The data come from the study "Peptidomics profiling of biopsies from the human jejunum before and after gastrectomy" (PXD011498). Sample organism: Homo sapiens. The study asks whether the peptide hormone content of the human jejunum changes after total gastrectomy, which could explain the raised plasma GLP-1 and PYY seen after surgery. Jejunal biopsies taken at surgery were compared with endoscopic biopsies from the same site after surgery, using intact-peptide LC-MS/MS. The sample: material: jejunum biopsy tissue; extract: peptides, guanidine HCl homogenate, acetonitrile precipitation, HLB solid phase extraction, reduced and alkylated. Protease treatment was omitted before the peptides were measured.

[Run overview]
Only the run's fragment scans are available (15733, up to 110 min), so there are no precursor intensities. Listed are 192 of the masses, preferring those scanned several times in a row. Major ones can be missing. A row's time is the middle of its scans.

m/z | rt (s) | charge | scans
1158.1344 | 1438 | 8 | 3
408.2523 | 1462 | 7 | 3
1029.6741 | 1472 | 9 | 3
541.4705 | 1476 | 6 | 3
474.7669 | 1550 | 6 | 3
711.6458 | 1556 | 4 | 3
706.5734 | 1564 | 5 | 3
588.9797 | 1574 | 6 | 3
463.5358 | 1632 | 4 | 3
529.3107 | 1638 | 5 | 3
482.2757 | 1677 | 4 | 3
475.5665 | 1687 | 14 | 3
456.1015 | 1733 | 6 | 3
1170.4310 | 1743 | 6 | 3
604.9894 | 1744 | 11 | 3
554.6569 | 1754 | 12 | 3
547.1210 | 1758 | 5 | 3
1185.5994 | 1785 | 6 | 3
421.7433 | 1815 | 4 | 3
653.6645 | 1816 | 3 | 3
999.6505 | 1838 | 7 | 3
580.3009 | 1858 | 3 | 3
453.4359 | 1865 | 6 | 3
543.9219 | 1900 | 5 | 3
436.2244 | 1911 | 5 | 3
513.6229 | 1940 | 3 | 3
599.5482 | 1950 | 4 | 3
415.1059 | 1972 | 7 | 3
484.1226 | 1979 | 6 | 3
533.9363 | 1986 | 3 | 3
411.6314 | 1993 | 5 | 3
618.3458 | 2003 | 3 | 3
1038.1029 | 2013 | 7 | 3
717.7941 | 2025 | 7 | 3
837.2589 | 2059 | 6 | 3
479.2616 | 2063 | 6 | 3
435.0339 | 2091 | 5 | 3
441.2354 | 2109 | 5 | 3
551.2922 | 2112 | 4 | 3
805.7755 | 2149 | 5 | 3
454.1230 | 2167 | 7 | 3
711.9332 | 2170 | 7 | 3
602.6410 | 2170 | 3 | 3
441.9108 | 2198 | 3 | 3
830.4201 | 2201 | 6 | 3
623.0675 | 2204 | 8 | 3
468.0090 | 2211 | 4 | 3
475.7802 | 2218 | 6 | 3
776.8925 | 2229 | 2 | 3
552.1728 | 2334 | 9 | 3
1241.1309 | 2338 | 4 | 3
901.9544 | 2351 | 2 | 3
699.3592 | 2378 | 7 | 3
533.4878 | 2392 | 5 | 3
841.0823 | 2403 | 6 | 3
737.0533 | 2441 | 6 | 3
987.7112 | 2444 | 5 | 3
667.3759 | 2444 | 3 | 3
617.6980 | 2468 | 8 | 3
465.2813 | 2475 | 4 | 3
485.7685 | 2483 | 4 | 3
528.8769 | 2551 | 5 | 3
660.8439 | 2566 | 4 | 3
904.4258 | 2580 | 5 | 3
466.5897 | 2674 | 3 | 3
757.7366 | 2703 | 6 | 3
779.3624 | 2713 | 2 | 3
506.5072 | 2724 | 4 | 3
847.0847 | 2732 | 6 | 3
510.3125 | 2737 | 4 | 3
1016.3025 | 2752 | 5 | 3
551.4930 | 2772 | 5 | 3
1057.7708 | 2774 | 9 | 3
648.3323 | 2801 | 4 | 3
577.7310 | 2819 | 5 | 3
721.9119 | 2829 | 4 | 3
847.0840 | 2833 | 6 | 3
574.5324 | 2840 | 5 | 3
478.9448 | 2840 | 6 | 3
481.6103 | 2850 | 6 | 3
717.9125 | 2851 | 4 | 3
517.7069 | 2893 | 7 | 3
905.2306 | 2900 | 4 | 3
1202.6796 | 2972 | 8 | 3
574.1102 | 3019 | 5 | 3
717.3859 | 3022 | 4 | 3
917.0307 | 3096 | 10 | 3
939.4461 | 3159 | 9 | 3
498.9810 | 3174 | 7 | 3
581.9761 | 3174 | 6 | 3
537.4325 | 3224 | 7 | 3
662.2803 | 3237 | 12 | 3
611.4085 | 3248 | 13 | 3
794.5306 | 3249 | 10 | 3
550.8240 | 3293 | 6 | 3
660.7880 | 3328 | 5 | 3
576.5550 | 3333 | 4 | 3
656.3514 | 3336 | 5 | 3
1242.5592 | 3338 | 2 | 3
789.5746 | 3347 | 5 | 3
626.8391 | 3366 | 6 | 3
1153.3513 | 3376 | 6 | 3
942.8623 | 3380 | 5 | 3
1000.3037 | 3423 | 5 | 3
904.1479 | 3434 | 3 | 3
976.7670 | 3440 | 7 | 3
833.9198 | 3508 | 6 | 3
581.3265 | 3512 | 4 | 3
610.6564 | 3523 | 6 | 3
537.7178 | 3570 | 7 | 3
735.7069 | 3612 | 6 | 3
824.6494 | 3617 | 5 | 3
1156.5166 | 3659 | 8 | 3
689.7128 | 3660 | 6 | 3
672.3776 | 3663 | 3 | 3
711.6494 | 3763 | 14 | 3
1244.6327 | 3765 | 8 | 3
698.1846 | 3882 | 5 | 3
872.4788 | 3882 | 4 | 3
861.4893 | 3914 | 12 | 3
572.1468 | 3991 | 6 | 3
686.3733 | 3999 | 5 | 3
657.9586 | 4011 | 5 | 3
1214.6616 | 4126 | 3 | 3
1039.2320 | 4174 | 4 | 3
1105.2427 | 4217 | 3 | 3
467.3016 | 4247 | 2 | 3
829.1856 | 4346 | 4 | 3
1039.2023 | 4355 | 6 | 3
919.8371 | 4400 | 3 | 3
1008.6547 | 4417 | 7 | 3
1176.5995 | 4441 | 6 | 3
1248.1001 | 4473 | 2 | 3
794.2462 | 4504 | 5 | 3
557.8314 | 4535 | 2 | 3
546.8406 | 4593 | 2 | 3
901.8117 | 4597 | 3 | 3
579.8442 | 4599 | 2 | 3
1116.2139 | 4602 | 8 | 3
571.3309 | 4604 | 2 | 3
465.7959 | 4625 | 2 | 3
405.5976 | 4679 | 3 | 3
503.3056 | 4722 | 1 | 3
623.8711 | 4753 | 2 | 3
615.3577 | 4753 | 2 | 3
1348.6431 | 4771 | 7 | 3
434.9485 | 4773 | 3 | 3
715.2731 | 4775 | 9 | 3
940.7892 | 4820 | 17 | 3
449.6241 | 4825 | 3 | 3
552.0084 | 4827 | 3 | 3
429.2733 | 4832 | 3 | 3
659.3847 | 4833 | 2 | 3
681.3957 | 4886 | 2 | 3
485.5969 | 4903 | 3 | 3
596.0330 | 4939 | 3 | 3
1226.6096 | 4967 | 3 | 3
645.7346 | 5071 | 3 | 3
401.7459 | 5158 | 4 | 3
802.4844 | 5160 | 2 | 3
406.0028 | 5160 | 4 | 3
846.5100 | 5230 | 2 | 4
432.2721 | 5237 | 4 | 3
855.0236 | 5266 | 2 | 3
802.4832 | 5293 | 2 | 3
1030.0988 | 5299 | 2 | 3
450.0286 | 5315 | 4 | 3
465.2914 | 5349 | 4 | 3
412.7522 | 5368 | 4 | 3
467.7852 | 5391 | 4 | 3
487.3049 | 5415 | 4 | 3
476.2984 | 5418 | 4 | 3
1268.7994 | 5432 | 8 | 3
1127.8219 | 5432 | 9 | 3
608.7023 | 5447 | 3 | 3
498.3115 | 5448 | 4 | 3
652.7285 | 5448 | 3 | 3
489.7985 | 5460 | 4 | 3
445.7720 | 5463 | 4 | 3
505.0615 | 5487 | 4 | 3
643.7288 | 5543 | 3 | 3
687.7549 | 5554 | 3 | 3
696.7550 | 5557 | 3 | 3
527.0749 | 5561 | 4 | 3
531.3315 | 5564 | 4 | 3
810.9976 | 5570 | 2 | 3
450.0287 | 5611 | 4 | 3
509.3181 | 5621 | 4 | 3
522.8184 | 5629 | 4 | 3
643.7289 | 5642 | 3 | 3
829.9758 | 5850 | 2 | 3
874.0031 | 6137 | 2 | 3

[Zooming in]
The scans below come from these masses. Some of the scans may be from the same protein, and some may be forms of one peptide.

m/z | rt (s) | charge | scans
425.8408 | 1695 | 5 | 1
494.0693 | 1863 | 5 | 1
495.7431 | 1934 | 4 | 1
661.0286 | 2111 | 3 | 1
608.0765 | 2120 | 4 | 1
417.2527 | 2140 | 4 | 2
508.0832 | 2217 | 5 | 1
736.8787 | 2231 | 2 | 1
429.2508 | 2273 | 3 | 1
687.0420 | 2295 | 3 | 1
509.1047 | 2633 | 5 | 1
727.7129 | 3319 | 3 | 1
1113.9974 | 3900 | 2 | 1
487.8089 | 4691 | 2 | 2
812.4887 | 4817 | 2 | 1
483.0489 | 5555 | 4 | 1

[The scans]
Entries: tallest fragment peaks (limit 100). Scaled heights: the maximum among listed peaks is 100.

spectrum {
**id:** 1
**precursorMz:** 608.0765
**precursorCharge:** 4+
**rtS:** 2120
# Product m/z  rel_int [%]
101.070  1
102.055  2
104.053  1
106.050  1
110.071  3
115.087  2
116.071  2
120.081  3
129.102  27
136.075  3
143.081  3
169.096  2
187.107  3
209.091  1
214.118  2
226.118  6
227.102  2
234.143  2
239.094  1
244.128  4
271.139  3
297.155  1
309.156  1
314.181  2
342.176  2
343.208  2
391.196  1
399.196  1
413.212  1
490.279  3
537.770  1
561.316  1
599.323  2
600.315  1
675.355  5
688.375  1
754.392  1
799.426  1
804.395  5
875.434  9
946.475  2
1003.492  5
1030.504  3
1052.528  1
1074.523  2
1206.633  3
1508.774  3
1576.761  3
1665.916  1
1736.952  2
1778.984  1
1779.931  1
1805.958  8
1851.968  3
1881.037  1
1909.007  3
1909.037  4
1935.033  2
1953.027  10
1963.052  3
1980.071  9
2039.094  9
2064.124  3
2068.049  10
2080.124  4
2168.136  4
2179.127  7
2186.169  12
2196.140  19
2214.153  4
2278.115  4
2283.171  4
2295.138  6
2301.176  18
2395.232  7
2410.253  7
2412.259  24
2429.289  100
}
Annotation:
mz,ion
106.050,y1
234.143,y2
875.434,y9
2039.094,y19
2186.169,y20
2301.176,y21
244.128,b2
391.196,b3
599.323,b16+++
1909.037,b17
1980.071,b18
2196.140,b20
309.156,y6-NH3++
2168.136,y20-H2O
2283.171,y21-H2O
226.118,b2-H2O
227.102,b2-NH3
1963.052,b18-NH3
2064.124,b19-NH3
2179.127,b20-NH3
1881.037,a17
2429.289,p
101.070,Q immonium
120.081,F immonium
Proposed sequence: KDFPQNAIRQRSLGPSLATDKS, probable
From: Thioredoxin-related transmembrane protein 1 (TMX1, Q9H3N1)

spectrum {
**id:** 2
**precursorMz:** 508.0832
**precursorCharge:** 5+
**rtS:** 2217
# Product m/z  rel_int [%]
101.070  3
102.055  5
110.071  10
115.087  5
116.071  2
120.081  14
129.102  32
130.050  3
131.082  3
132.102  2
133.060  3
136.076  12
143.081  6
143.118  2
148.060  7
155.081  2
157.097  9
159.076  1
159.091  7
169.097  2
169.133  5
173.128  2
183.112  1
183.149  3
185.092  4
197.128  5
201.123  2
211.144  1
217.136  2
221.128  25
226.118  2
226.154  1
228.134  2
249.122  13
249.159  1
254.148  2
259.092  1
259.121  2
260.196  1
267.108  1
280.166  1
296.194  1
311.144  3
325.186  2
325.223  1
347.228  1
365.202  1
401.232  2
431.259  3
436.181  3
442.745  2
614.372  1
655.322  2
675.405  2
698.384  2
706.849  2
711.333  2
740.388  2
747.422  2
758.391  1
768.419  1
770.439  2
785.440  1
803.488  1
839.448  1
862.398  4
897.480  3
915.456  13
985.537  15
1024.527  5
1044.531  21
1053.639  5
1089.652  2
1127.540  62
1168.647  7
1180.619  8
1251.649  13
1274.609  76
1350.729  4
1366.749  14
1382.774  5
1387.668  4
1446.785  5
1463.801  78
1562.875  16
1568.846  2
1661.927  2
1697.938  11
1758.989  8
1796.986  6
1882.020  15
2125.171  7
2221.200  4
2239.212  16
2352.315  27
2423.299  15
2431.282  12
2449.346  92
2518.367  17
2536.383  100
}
Annotation:
mz,ion
132.102,y1
260.196,y2
347.228,y3
675.405,y6
803.488,y7
1053.639,y9
1697.938,y14
1796.986,y15
2125.171,y18
2239.212,y19
2352.315,y20
2449.346,y21
185.092,b2
740.388,b7
839.448,b8
2221.200,y19-H2O
280.166,b3-H2O
157.097,a2
2536.383,p
325.186,internal-PLN
101.070,Q immonium
102.055,E immonium
110.071,H immonium
136.076,Y immonium
Proposed sequence: SPLNKAEVHESYKHLKSLQSKL, secure
From: Peroxisomal acyl-coenzyme A oxidase 1 (ACOX1, Q15067)

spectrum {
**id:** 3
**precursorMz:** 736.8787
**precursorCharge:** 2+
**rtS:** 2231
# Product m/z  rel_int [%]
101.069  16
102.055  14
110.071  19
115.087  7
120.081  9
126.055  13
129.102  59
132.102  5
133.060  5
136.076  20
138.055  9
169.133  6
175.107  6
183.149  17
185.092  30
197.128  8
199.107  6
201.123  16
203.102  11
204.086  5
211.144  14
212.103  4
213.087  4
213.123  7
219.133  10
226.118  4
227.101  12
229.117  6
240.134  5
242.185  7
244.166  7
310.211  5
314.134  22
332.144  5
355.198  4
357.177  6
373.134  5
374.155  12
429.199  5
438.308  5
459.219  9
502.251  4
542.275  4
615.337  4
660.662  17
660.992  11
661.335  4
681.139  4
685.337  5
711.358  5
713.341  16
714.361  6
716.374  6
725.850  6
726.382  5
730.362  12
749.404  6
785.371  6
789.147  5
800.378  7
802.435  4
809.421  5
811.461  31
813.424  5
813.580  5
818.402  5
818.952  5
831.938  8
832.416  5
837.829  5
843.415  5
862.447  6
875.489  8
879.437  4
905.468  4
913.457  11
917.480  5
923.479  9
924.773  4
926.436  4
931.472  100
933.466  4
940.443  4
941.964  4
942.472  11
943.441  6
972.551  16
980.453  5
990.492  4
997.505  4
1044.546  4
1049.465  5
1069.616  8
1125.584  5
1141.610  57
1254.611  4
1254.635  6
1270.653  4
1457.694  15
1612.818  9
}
Annotation:
mz,ion
132.102,y1
219.133,y2
931.472,y8
1044.546,y9
1141.610,y10
1270.653,y11
203.102,b2
332.144,b3
429.199,b4
542.275,b5
997.505,b9
1125.584,b10
1254.611,b11
201.123,y2-H2O
913.457,y8-H2O
185.092,b2-H2O
314.134,b3-H2O
879.437,b8-NH3
175.107,a2
355.198,internal-PEK
713.341,internal-PEKTQE
101.069,Q immonium
102.055,E immonium
Proposed sequence: TTEPLPEKTQESL, secure
From: Tumor protein D52 (TPD52, P55327)

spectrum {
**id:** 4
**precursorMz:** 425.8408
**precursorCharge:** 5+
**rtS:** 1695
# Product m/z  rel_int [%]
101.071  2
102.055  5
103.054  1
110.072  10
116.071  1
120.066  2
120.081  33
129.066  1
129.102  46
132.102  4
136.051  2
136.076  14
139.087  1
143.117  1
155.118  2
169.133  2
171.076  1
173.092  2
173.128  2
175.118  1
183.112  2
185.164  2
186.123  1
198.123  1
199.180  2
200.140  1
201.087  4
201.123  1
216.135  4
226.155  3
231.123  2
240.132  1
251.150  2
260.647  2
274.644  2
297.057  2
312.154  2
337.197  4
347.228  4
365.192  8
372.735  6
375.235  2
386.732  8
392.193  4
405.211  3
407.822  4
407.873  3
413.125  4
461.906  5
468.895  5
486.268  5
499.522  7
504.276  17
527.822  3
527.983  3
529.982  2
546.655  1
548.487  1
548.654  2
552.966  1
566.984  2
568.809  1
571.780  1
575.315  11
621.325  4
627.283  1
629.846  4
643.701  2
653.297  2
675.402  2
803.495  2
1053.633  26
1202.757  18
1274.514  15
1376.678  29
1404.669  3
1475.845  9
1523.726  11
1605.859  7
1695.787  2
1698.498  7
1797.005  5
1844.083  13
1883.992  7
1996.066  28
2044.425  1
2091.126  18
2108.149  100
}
Against scan 2, the neutral mass is about 411.21 Da lighter. Shared peaks include scan 2's y1, y3, y6, y7, y9 and y15.
Annotation:
mz,ion
132.102,y1
347.228,y3
675.402,y6
803.495,y7
1053.633,y9
1797.005,y15
200.140,b2
183.112,b2-NH3
312.154,b3-NH3
274.644,b5-NH3++
101.071,Q immonium
102.055,E immonium
110.072,H immonium
136.076,Y immonium
Proposed sequence: KAEVHESYKHLKSLQSKL, probable
From: Peroxisomal acyl-coenzyme A oxidase 1 (ACOX1, Q15067)

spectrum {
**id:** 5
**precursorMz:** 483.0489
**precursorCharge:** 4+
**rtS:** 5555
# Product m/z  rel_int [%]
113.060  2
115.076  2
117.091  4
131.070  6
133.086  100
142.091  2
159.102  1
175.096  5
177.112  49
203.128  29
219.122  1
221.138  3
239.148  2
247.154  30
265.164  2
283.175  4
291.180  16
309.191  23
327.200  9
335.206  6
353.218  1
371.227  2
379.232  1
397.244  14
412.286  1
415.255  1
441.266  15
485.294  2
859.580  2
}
Annotation: -
Proposed sequence: not identified

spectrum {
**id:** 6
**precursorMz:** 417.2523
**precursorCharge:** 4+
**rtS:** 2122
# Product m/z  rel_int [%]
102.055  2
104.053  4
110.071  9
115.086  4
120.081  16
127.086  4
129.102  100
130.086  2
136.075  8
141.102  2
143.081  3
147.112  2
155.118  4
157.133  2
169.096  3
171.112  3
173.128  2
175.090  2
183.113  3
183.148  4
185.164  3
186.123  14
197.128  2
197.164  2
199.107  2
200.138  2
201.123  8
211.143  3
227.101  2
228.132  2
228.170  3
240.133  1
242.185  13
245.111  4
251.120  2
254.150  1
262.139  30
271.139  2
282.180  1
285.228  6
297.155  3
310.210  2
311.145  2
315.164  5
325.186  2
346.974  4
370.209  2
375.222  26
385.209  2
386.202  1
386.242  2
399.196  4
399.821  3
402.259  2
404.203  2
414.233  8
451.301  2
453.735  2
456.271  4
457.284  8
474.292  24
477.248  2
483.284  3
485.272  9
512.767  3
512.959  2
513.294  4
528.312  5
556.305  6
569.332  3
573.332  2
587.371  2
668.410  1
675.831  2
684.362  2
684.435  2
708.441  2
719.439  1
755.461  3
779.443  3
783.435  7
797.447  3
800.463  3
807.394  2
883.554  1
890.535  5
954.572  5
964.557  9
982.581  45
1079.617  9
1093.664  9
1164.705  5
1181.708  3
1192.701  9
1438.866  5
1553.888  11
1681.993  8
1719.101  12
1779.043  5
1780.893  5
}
Annotation:
mz,ion
262.139,y2
375.222,y3
474.292,y4
587.371,y5
684.435,y6
755.461,y7
883.554,y8
1181.708,y11
186.123,b2
315.164,b3
414.233,b4
485.272,b5
556.305,b6
684.362,b7
783.435,b8
456.271,b9++
982.581,b10
1079.617,b11
1192.701,b12
245.111,y2-NH3
1093.664,y10-NH3
1164.705,y11-NH3
169.096,b2-NH3
297.155,b3-H2O
199.107,b4-NH3++
964.557,b10-H2O
386.242,a4
528.312,a6
954.572,a10
115.086,internal-AA-CO
143.081,internal-AA
171.112,internal-VA
183.148,internal-PL-CO
200.138,internal-KA
211.143,internal-PL
228.132,internal-QV
228.170,internal-VK
242.185,internal-LK
271.139,internal-AAQ
282.180,internal-APL
310.210,internal-PLV
370.209,internal-VAAQ
102.055,E immonium
Proposed sequence: GKEVAAQVKAPLVLKD, secure
From: Parkinson disease protein 7 (PARK7, Q99497)

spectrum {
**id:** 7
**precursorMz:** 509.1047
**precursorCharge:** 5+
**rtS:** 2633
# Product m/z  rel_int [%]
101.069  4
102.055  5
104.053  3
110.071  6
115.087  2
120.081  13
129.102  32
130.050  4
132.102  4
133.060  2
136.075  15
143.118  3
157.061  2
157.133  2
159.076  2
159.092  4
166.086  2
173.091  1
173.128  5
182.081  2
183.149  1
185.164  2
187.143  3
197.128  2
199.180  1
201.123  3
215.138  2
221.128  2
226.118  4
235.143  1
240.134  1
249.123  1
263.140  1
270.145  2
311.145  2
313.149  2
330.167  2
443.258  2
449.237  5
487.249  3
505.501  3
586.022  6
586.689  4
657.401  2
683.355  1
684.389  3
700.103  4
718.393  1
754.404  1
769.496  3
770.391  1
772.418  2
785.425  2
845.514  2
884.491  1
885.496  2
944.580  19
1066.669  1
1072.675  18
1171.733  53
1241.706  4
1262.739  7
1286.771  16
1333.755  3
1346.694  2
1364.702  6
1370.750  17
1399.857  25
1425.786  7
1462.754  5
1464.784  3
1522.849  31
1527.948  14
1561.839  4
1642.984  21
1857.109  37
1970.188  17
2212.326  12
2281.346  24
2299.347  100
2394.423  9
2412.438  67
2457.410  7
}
Annotation:
mz,ion
944.580,y8
1072.675,y9
1171.733,y10
1286.771,y11
1399.857,y12
1527.948,y13
1642.984,y14
586.022,y15+++
1857.109,y16
1970.188,y17
657.401,y17+++
700.103,y18+++
2212.326,y19
2299.347,y20
2412.438,y21
130.050,b1
330.167,b3
1370.750,b12
2281.346,y20-H2O
2394.423,y21-H2O
102.055,a1
215.138,a2
505.501,p-H2O^5
173.128,internal-LS-CO
201.123,internal-LS
443.258,internal-LSNK
104.053,M immonium
Proposed sequence: (+42.01)-SLSNKLTLDKLDVKGKRVVMRV, secure
From: Phosphoglycerate kinase 1 (PGK1, P00558)

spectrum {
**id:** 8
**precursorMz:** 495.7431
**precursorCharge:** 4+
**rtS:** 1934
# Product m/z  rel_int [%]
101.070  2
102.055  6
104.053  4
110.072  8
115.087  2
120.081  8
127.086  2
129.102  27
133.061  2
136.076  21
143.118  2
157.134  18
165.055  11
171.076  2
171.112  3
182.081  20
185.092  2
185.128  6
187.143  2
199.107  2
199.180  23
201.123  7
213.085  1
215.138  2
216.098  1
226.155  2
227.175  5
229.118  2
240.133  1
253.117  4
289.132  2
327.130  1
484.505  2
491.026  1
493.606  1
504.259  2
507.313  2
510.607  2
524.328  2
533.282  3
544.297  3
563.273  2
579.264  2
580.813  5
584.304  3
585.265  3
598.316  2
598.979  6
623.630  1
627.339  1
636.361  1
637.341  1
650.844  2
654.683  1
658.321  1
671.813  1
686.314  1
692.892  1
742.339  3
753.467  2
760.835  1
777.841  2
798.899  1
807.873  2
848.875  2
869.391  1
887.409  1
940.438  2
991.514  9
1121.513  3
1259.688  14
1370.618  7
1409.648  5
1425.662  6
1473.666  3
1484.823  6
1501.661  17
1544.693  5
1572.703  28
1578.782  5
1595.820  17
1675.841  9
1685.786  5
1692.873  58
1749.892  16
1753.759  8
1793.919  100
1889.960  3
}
Annotation:
mz,ion
182.081,y1
253.117,y2
887.409,y7
1121.513,y9
1409.648,y11
848.875,y14++
1753.759,y15
585.265,y15+++
227.175,b2
798.899,b14++
869.391,y7-H2O
760.835,y12-H2O++
1578.782,b14-H2O
199.180,a2
102.055,E immonium
104.053,M immonium
110.072,H immonium
136.076,Y immonium
Proposed sequence: IIGGTEC(+57.02)KPHSRPYMAY, secure
From: Chymase (CMA1, P23946)

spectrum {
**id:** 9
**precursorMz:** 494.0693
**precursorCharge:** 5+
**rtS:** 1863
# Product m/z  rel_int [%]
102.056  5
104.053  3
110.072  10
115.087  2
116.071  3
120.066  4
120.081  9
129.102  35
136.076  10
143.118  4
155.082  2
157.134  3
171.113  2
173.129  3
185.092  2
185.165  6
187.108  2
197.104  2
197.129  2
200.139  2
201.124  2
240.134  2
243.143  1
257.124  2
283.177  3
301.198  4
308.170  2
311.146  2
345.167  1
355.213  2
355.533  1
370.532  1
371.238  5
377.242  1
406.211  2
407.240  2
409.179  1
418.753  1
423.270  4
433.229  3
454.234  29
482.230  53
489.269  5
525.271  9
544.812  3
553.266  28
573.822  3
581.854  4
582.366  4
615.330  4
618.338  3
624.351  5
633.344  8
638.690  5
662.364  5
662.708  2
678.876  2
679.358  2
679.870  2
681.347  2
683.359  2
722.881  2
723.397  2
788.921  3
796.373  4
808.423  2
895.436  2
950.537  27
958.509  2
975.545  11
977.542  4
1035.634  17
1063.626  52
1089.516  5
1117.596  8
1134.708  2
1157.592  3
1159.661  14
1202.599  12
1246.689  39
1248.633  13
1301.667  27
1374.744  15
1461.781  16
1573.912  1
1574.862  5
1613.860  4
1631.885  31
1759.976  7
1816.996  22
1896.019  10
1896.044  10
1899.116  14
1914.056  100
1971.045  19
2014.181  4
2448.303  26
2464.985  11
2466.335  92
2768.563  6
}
Annotation:
mz,ion
120.066,y1
975.545,y8
544.812,y9++
1159.661,y10
1246.689,y11
1374.744,y12
1461.781,y13
1574.862,y14
1631.885,y15
1759.976,y16
1816.996,y17
1914.056,y18
638.690,y18+++
662.364,y19+++
345.167,b3
482.230,b4
553.266,b5
185.092,b5+++
102.056,y1-H2O
958.509,y8-NH3
615.330,y11-NH3++
678.876,y12-H2O++
679.358,y12-NH3++
722.881,y13-NH3++
1613.860,y15-H2O
1896.044,y18-H2O
197.104,b2-NH3
681.347,b14-NH3++
454.234,a4
525.271,a5
143.118,internal-GL-CO
155.082,internal-PG
171.113,internal-GL
173.129,internal-LS-CO
187.108,internal-SV
197.129,internal-VP
201.124,internal-LS
243.143,internal-GKG
283.177,internal-PGK
104.053,M immonium
110.072,H immonium
136.076,Y immonium
Proposed sequence: GRMHAPGKGLSQSALPYRRSVPT, secure
From: Small ribosomal subunit protein uS15 (RPS13, P62277)

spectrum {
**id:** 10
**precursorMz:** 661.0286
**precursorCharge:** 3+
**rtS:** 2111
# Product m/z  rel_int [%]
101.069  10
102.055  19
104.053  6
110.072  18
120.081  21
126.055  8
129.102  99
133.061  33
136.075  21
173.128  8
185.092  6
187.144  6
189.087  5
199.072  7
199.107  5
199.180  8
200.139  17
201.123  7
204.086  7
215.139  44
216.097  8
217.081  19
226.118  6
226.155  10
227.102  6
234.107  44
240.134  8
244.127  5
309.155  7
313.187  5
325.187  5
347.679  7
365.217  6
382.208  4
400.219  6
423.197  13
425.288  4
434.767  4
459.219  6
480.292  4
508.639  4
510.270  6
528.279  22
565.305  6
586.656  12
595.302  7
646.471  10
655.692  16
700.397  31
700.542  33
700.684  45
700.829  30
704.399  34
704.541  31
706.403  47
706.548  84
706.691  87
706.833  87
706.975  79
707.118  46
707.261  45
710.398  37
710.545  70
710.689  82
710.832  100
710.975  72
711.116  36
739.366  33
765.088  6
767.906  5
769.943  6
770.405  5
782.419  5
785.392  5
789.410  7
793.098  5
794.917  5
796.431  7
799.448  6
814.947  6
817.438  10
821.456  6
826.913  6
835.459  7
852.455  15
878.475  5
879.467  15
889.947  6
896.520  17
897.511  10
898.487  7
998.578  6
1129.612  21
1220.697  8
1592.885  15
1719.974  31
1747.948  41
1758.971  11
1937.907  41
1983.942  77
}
Annotation:
mz,ion
133.061,y1
234.107,y2
1129.612,y11
565.305,y11++
185.092,b2
313.187,b3
400.219,b4
528.279,b5
739.366,b7
852.455,b8
796.431,b15++
1747.948,b17
216.097,y2-H2O
217.081,y2-NH3
782.419,y15-H2O++
382.208,b4-H2O
510.270,b5-H2O
1719.974,a17
101.069,Q immonium
Proposed sequence: (+42.01)-AAKSQPNIPKAKSLDGVTN, probable
From: 7-dehydrocholesterol reductase (DHCR7, Q9UBM7)

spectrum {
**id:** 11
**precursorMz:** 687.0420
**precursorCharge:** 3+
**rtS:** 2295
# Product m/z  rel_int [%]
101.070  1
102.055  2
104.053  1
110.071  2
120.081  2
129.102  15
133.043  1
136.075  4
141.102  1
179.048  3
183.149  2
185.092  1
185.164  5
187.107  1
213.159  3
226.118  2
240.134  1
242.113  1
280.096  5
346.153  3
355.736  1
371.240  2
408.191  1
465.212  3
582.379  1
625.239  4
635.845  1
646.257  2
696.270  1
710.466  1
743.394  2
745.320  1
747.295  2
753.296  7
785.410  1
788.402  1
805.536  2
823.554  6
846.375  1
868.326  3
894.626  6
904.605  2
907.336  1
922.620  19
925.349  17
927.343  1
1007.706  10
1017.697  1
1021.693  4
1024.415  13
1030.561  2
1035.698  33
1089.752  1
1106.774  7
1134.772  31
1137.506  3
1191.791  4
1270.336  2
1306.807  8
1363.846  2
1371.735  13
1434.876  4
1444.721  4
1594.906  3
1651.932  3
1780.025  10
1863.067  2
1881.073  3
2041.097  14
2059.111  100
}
Annotation:
mz,ion
179.048,y1
280.096,y2
408.191,y3
465.212,y4
625.239,y5
696.270,y6
753.296,y7
868.326,y8
925.349,y9
1024.415,y10
1137.506,y11
185.092,b2
710.466,b6
355.736,b6++
823.554,b7
922.620,b8
1035.698,b9
1134.772,b10
1191.791,b11
1306.807,b12
1363.846,b13
1434.876,b14
1594.906,b15
1651.932,b16
1780.025,b17
1881.073,b18
907.336,y9-H2O
805.536,b7-H2O
904.605,b8-H2O
1017.697,b9-H2O
1863.067,b18-H2O
894.626,a8
1007.706,a9
1106.774,a10
2059.111,p
185.164,internal-LV-CO
213.159,internal-LV
346.153,internal-C(+57.02)GK
133.043,C(cam) immonium
Proposed sequence: (+42.01)-AAIRKKLVIVGDGAC(+57.02)GKTC(+57.02), secure
From: Transforming protein RhoA (RHOA, P61586) (or a close relative)

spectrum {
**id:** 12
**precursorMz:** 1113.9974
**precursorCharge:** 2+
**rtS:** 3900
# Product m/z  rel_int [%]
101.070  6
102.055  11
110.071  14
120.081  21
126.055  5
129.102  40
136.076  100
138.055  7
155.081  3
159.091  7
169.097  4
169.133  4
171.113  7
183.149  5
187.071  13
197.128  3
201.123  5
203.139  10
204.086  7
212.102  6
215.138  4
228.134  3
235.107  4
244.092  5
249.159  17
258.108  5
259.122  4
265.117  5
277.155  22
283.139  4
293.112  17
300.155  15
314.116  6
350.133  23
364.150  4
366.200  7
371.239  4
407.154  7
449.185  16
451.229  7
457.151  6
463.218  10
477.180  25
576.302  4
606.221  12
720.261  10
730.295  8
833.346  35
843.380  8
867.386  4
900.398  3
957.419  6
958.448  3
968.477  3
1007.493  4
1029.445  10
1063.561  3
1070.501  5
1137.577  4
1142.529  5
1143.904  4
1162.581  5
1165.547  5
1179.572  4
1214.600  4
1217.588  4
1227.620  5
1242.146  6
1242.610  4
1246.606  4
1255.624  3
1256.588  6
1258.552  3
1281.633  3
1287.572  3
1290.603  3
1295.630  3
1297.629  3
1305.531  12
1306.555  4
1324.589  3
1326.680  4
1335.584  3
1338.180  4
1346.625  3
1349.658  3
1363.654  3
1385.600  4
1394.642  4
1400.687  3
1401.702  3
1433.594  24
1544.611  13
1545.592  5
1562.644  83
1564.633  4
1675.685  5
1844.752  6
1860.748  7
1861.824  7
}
Annotation:
mz,ion
203.139,y2
366.200,y3
1394.642,y12
314.116,b3
477.180,b4
606.221,b5
720.261,b6
833.346,b7
1305.531,b11
1433.594,b12
1562.644,b13
867.386,y15-NH3++
1544.611,b13-H2O
1545.592,b13-NH3
1844.752,b16-NH3
449.185,a4
300.155,internal-ELG
350.133,internal-GEY
364.150,internal-AYE
407.154,internal-YEN
463.218,internal-LGEY
101.070,Q immonium
102.055,E immonium
136.076,Y immonium
Proposed sequence: (-17.03)-QMAYENLNDKDQELGEYLA, secure
From: Secretogranin-2 (SCG2, P13521)

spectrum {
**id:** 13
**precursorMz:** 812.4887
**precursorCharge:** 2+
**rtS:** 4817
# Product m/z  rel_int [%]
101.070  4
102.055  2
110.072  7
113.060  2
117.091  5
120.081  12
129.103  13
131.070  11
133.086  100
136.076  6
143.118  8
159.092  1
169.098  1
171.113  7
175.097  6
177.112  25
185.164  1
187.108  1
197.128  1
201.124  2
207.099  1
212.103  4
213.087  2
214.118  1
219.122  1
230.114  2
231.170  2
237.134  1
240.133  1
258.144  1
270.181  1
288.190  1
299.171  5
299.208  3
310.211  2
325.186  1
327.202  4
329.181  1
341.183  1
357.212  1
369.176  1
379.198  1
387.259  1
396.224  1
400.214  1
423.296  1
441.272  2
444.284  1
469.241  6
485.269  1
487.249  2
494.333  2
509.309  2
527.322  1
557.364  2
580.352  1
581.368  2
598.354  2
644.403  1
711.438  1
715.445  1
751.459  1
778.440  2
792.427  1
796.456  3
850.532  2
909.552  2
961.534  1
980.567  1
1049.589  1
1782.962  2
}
Annotation:
mz,ion
231.170,y2
288.190,y3
387.259,y4
444.284,y5
557.364,y6
644.403,y7
715.445,y8
171.113,b2
299.171,b3
400.214,b4
487.249,b5
796.456,b8
909.552,b9
980.567,b10
270.181,y3-H2O
469.241,b5-H2O
778.440,b8-H2O
1049.589,b11-H2O
143.118,a2
101.070,Q immonium
Proposed sequence: GIQTSPVLLASLGVGLV, secure
From: NADH-cytochrome b5 reductase 1 (CYB5R1, Q9UHQ9)

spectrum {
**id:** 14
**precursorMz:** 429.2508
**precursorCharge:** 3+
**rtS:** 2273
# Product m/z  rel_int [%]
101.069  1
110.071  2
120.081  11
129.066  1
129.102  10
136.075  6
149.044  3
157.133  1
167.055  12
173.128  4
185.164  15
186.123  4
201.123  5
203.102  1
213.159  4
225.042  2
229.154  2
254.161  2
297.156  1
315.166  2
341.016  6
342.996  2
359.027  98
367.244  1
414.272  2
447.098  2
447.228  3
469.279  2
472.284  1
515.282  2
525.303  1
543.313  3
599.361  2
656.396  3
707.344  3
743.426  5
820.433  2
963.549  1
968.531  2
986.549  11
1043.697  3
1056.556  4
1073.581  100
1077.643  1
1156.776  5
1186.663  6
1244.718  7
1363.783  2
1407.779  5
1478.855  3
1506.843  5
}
Annotation:
mz,ion
447.228,y5
707.344,y7
820.433,y8
1073.581,y10
1186.663,y11
213.159,b2
1056.556,y10-NH3
185.164,a2
367.244,internal-LPR
136.075,Y immonium
Proposed sequence: VLPRLPYGAGRS, probable
From: Secretogranin-2 (SCG2, P13521)

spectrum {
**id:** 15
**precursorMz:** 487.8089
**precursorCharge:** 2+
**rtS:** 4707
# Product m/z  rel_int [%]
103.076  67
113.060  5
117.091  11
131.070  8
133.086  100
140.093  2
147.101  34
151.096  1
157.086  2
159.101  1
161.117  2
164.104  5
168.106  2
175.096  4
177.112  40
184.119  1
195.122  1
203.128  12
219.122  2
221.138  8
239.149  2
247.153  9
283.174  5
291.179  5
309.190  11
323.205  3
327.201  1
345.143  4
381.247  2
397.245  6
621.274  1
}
Annotation: -
Proposed sequence: no confident match

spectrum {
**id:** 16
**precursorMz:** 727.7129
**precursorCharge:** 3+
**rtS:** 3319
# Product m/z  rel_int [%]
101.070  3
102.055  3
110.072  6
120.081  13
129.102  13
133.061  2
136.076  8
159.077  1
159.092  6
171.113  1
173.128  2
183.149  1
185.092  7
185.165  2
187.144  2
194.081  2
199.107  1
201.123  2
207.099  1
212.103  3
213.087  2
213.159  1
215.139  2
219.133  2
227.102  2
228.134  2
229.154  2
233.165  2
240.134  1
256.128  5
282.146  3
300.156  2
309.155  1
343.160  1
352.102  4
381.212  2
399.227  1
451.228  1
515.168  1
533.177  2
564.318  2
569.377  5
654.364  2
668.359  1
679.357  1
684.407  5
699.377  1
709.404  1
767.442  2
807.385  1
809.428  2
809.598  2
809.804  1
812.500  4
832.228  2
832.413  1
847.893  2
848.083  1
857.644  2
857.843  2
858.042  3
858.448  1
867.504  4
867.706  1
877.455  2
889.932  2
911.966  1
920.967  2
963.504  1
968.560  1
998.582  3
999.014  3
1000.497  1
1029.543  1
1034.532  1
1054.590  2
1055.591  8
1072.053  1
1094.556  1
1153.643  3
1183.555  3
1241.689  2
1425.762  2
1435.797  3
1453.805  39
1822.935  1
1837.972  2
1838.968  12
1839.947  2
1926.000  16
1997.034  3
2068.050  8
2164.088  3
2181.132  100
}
Annotation:
mz,ion
229.154,y2
569.377,y5
684.407,y6
812.500,y7
998.582,y8
679.357,y11++
1838.968,y15
1926.000,y16
963.504,y16++
1997.034,y17
999.014,y17++
2068.050,y18
1034.532,y18++
185.092,b2
256.128,b3
343.160,b4
709.404,b7
1183.555,b11
228.134,a3
2181.132,p
101.070,Q immonium
159.092,W immonium
Proposed sequence: (+42.01)-AAASPLRDC(+57.02)QAWKDARLPL, secure
From: Tetratricopeptide repeat protein 38 (TTC38, Q5R3I4)

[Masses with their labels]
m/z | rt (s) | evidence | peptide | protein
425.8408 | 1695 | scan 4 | KAEVHESYKHLKSLQSKL | ACOX1
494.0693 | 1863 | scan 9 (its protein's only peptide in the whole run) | GRMHAPGKGLSQSALPYRRSVPT | RPS13 (rests on one peptide)
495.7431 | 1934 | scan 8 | IIGGTEC(+57.02)KPHSRPYMAY | CMA1
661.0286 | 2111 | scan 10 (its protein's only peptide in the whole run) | (+42.01)-AAKSQPNIPKAKSLDGVTN | DHCR7 (rests on one peptide)
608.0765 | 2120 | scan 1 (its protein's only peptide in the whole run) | KDFPQNAIRQRSLGPSLATDKS | TMX1 (rests on one peptide)
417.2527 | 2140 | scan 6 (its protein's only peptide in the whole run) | GKEVAAQVKAPLVLKD | PARK7 (rests on one peptide)
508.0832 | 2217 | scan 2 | SPLNKAEVHESYKHLKSLQSKL | ACOX1
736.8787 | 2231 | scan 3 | TTEPLPEKTQESL | TPD52
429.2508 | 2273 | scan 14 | VLPRLPYGAGRS | SCG2
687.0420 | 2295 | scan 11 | (+42.01)-AAIRKKLVIVGDGAC(+57.02)GKTC(+57.02) | RHOA (or a close relative)
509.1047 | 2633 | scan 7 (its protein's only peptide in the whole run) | (+42.01)-SLSNKLTLDKLDVKGKRVVMRV | PGK1 (rests on one peptide)
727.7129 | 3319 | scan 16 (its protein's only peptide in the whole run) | (+42.01)-AAASPLRDC(+57.02)QAWKDARLPL | TTC38 (rests on one peptide)
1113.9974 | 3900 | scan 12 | (-17.03)-QMAYENLNDKDQELGEYLA | SCG2
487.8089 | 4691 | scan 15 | unknown | -
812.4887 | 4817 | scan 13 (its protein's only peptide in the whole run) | GIQTSPVLLASLGVGLV | CYB5R1 (rests on one peptide)
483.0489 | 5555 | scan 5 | unknown | -

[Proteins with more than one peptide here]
- Scans 2 and 4: 2 peptides of Peroxisomal acyl-coenzyme A oxidase 1 (ACOX1, Q15067). These scans cover residues 639-660 of its 660 residues.
- Scans 12 and 14: 2 peptides of Secretogranin-2 (SCG2, P13521). These scans cover residues 462-473 and 491-509 of its 617 residues.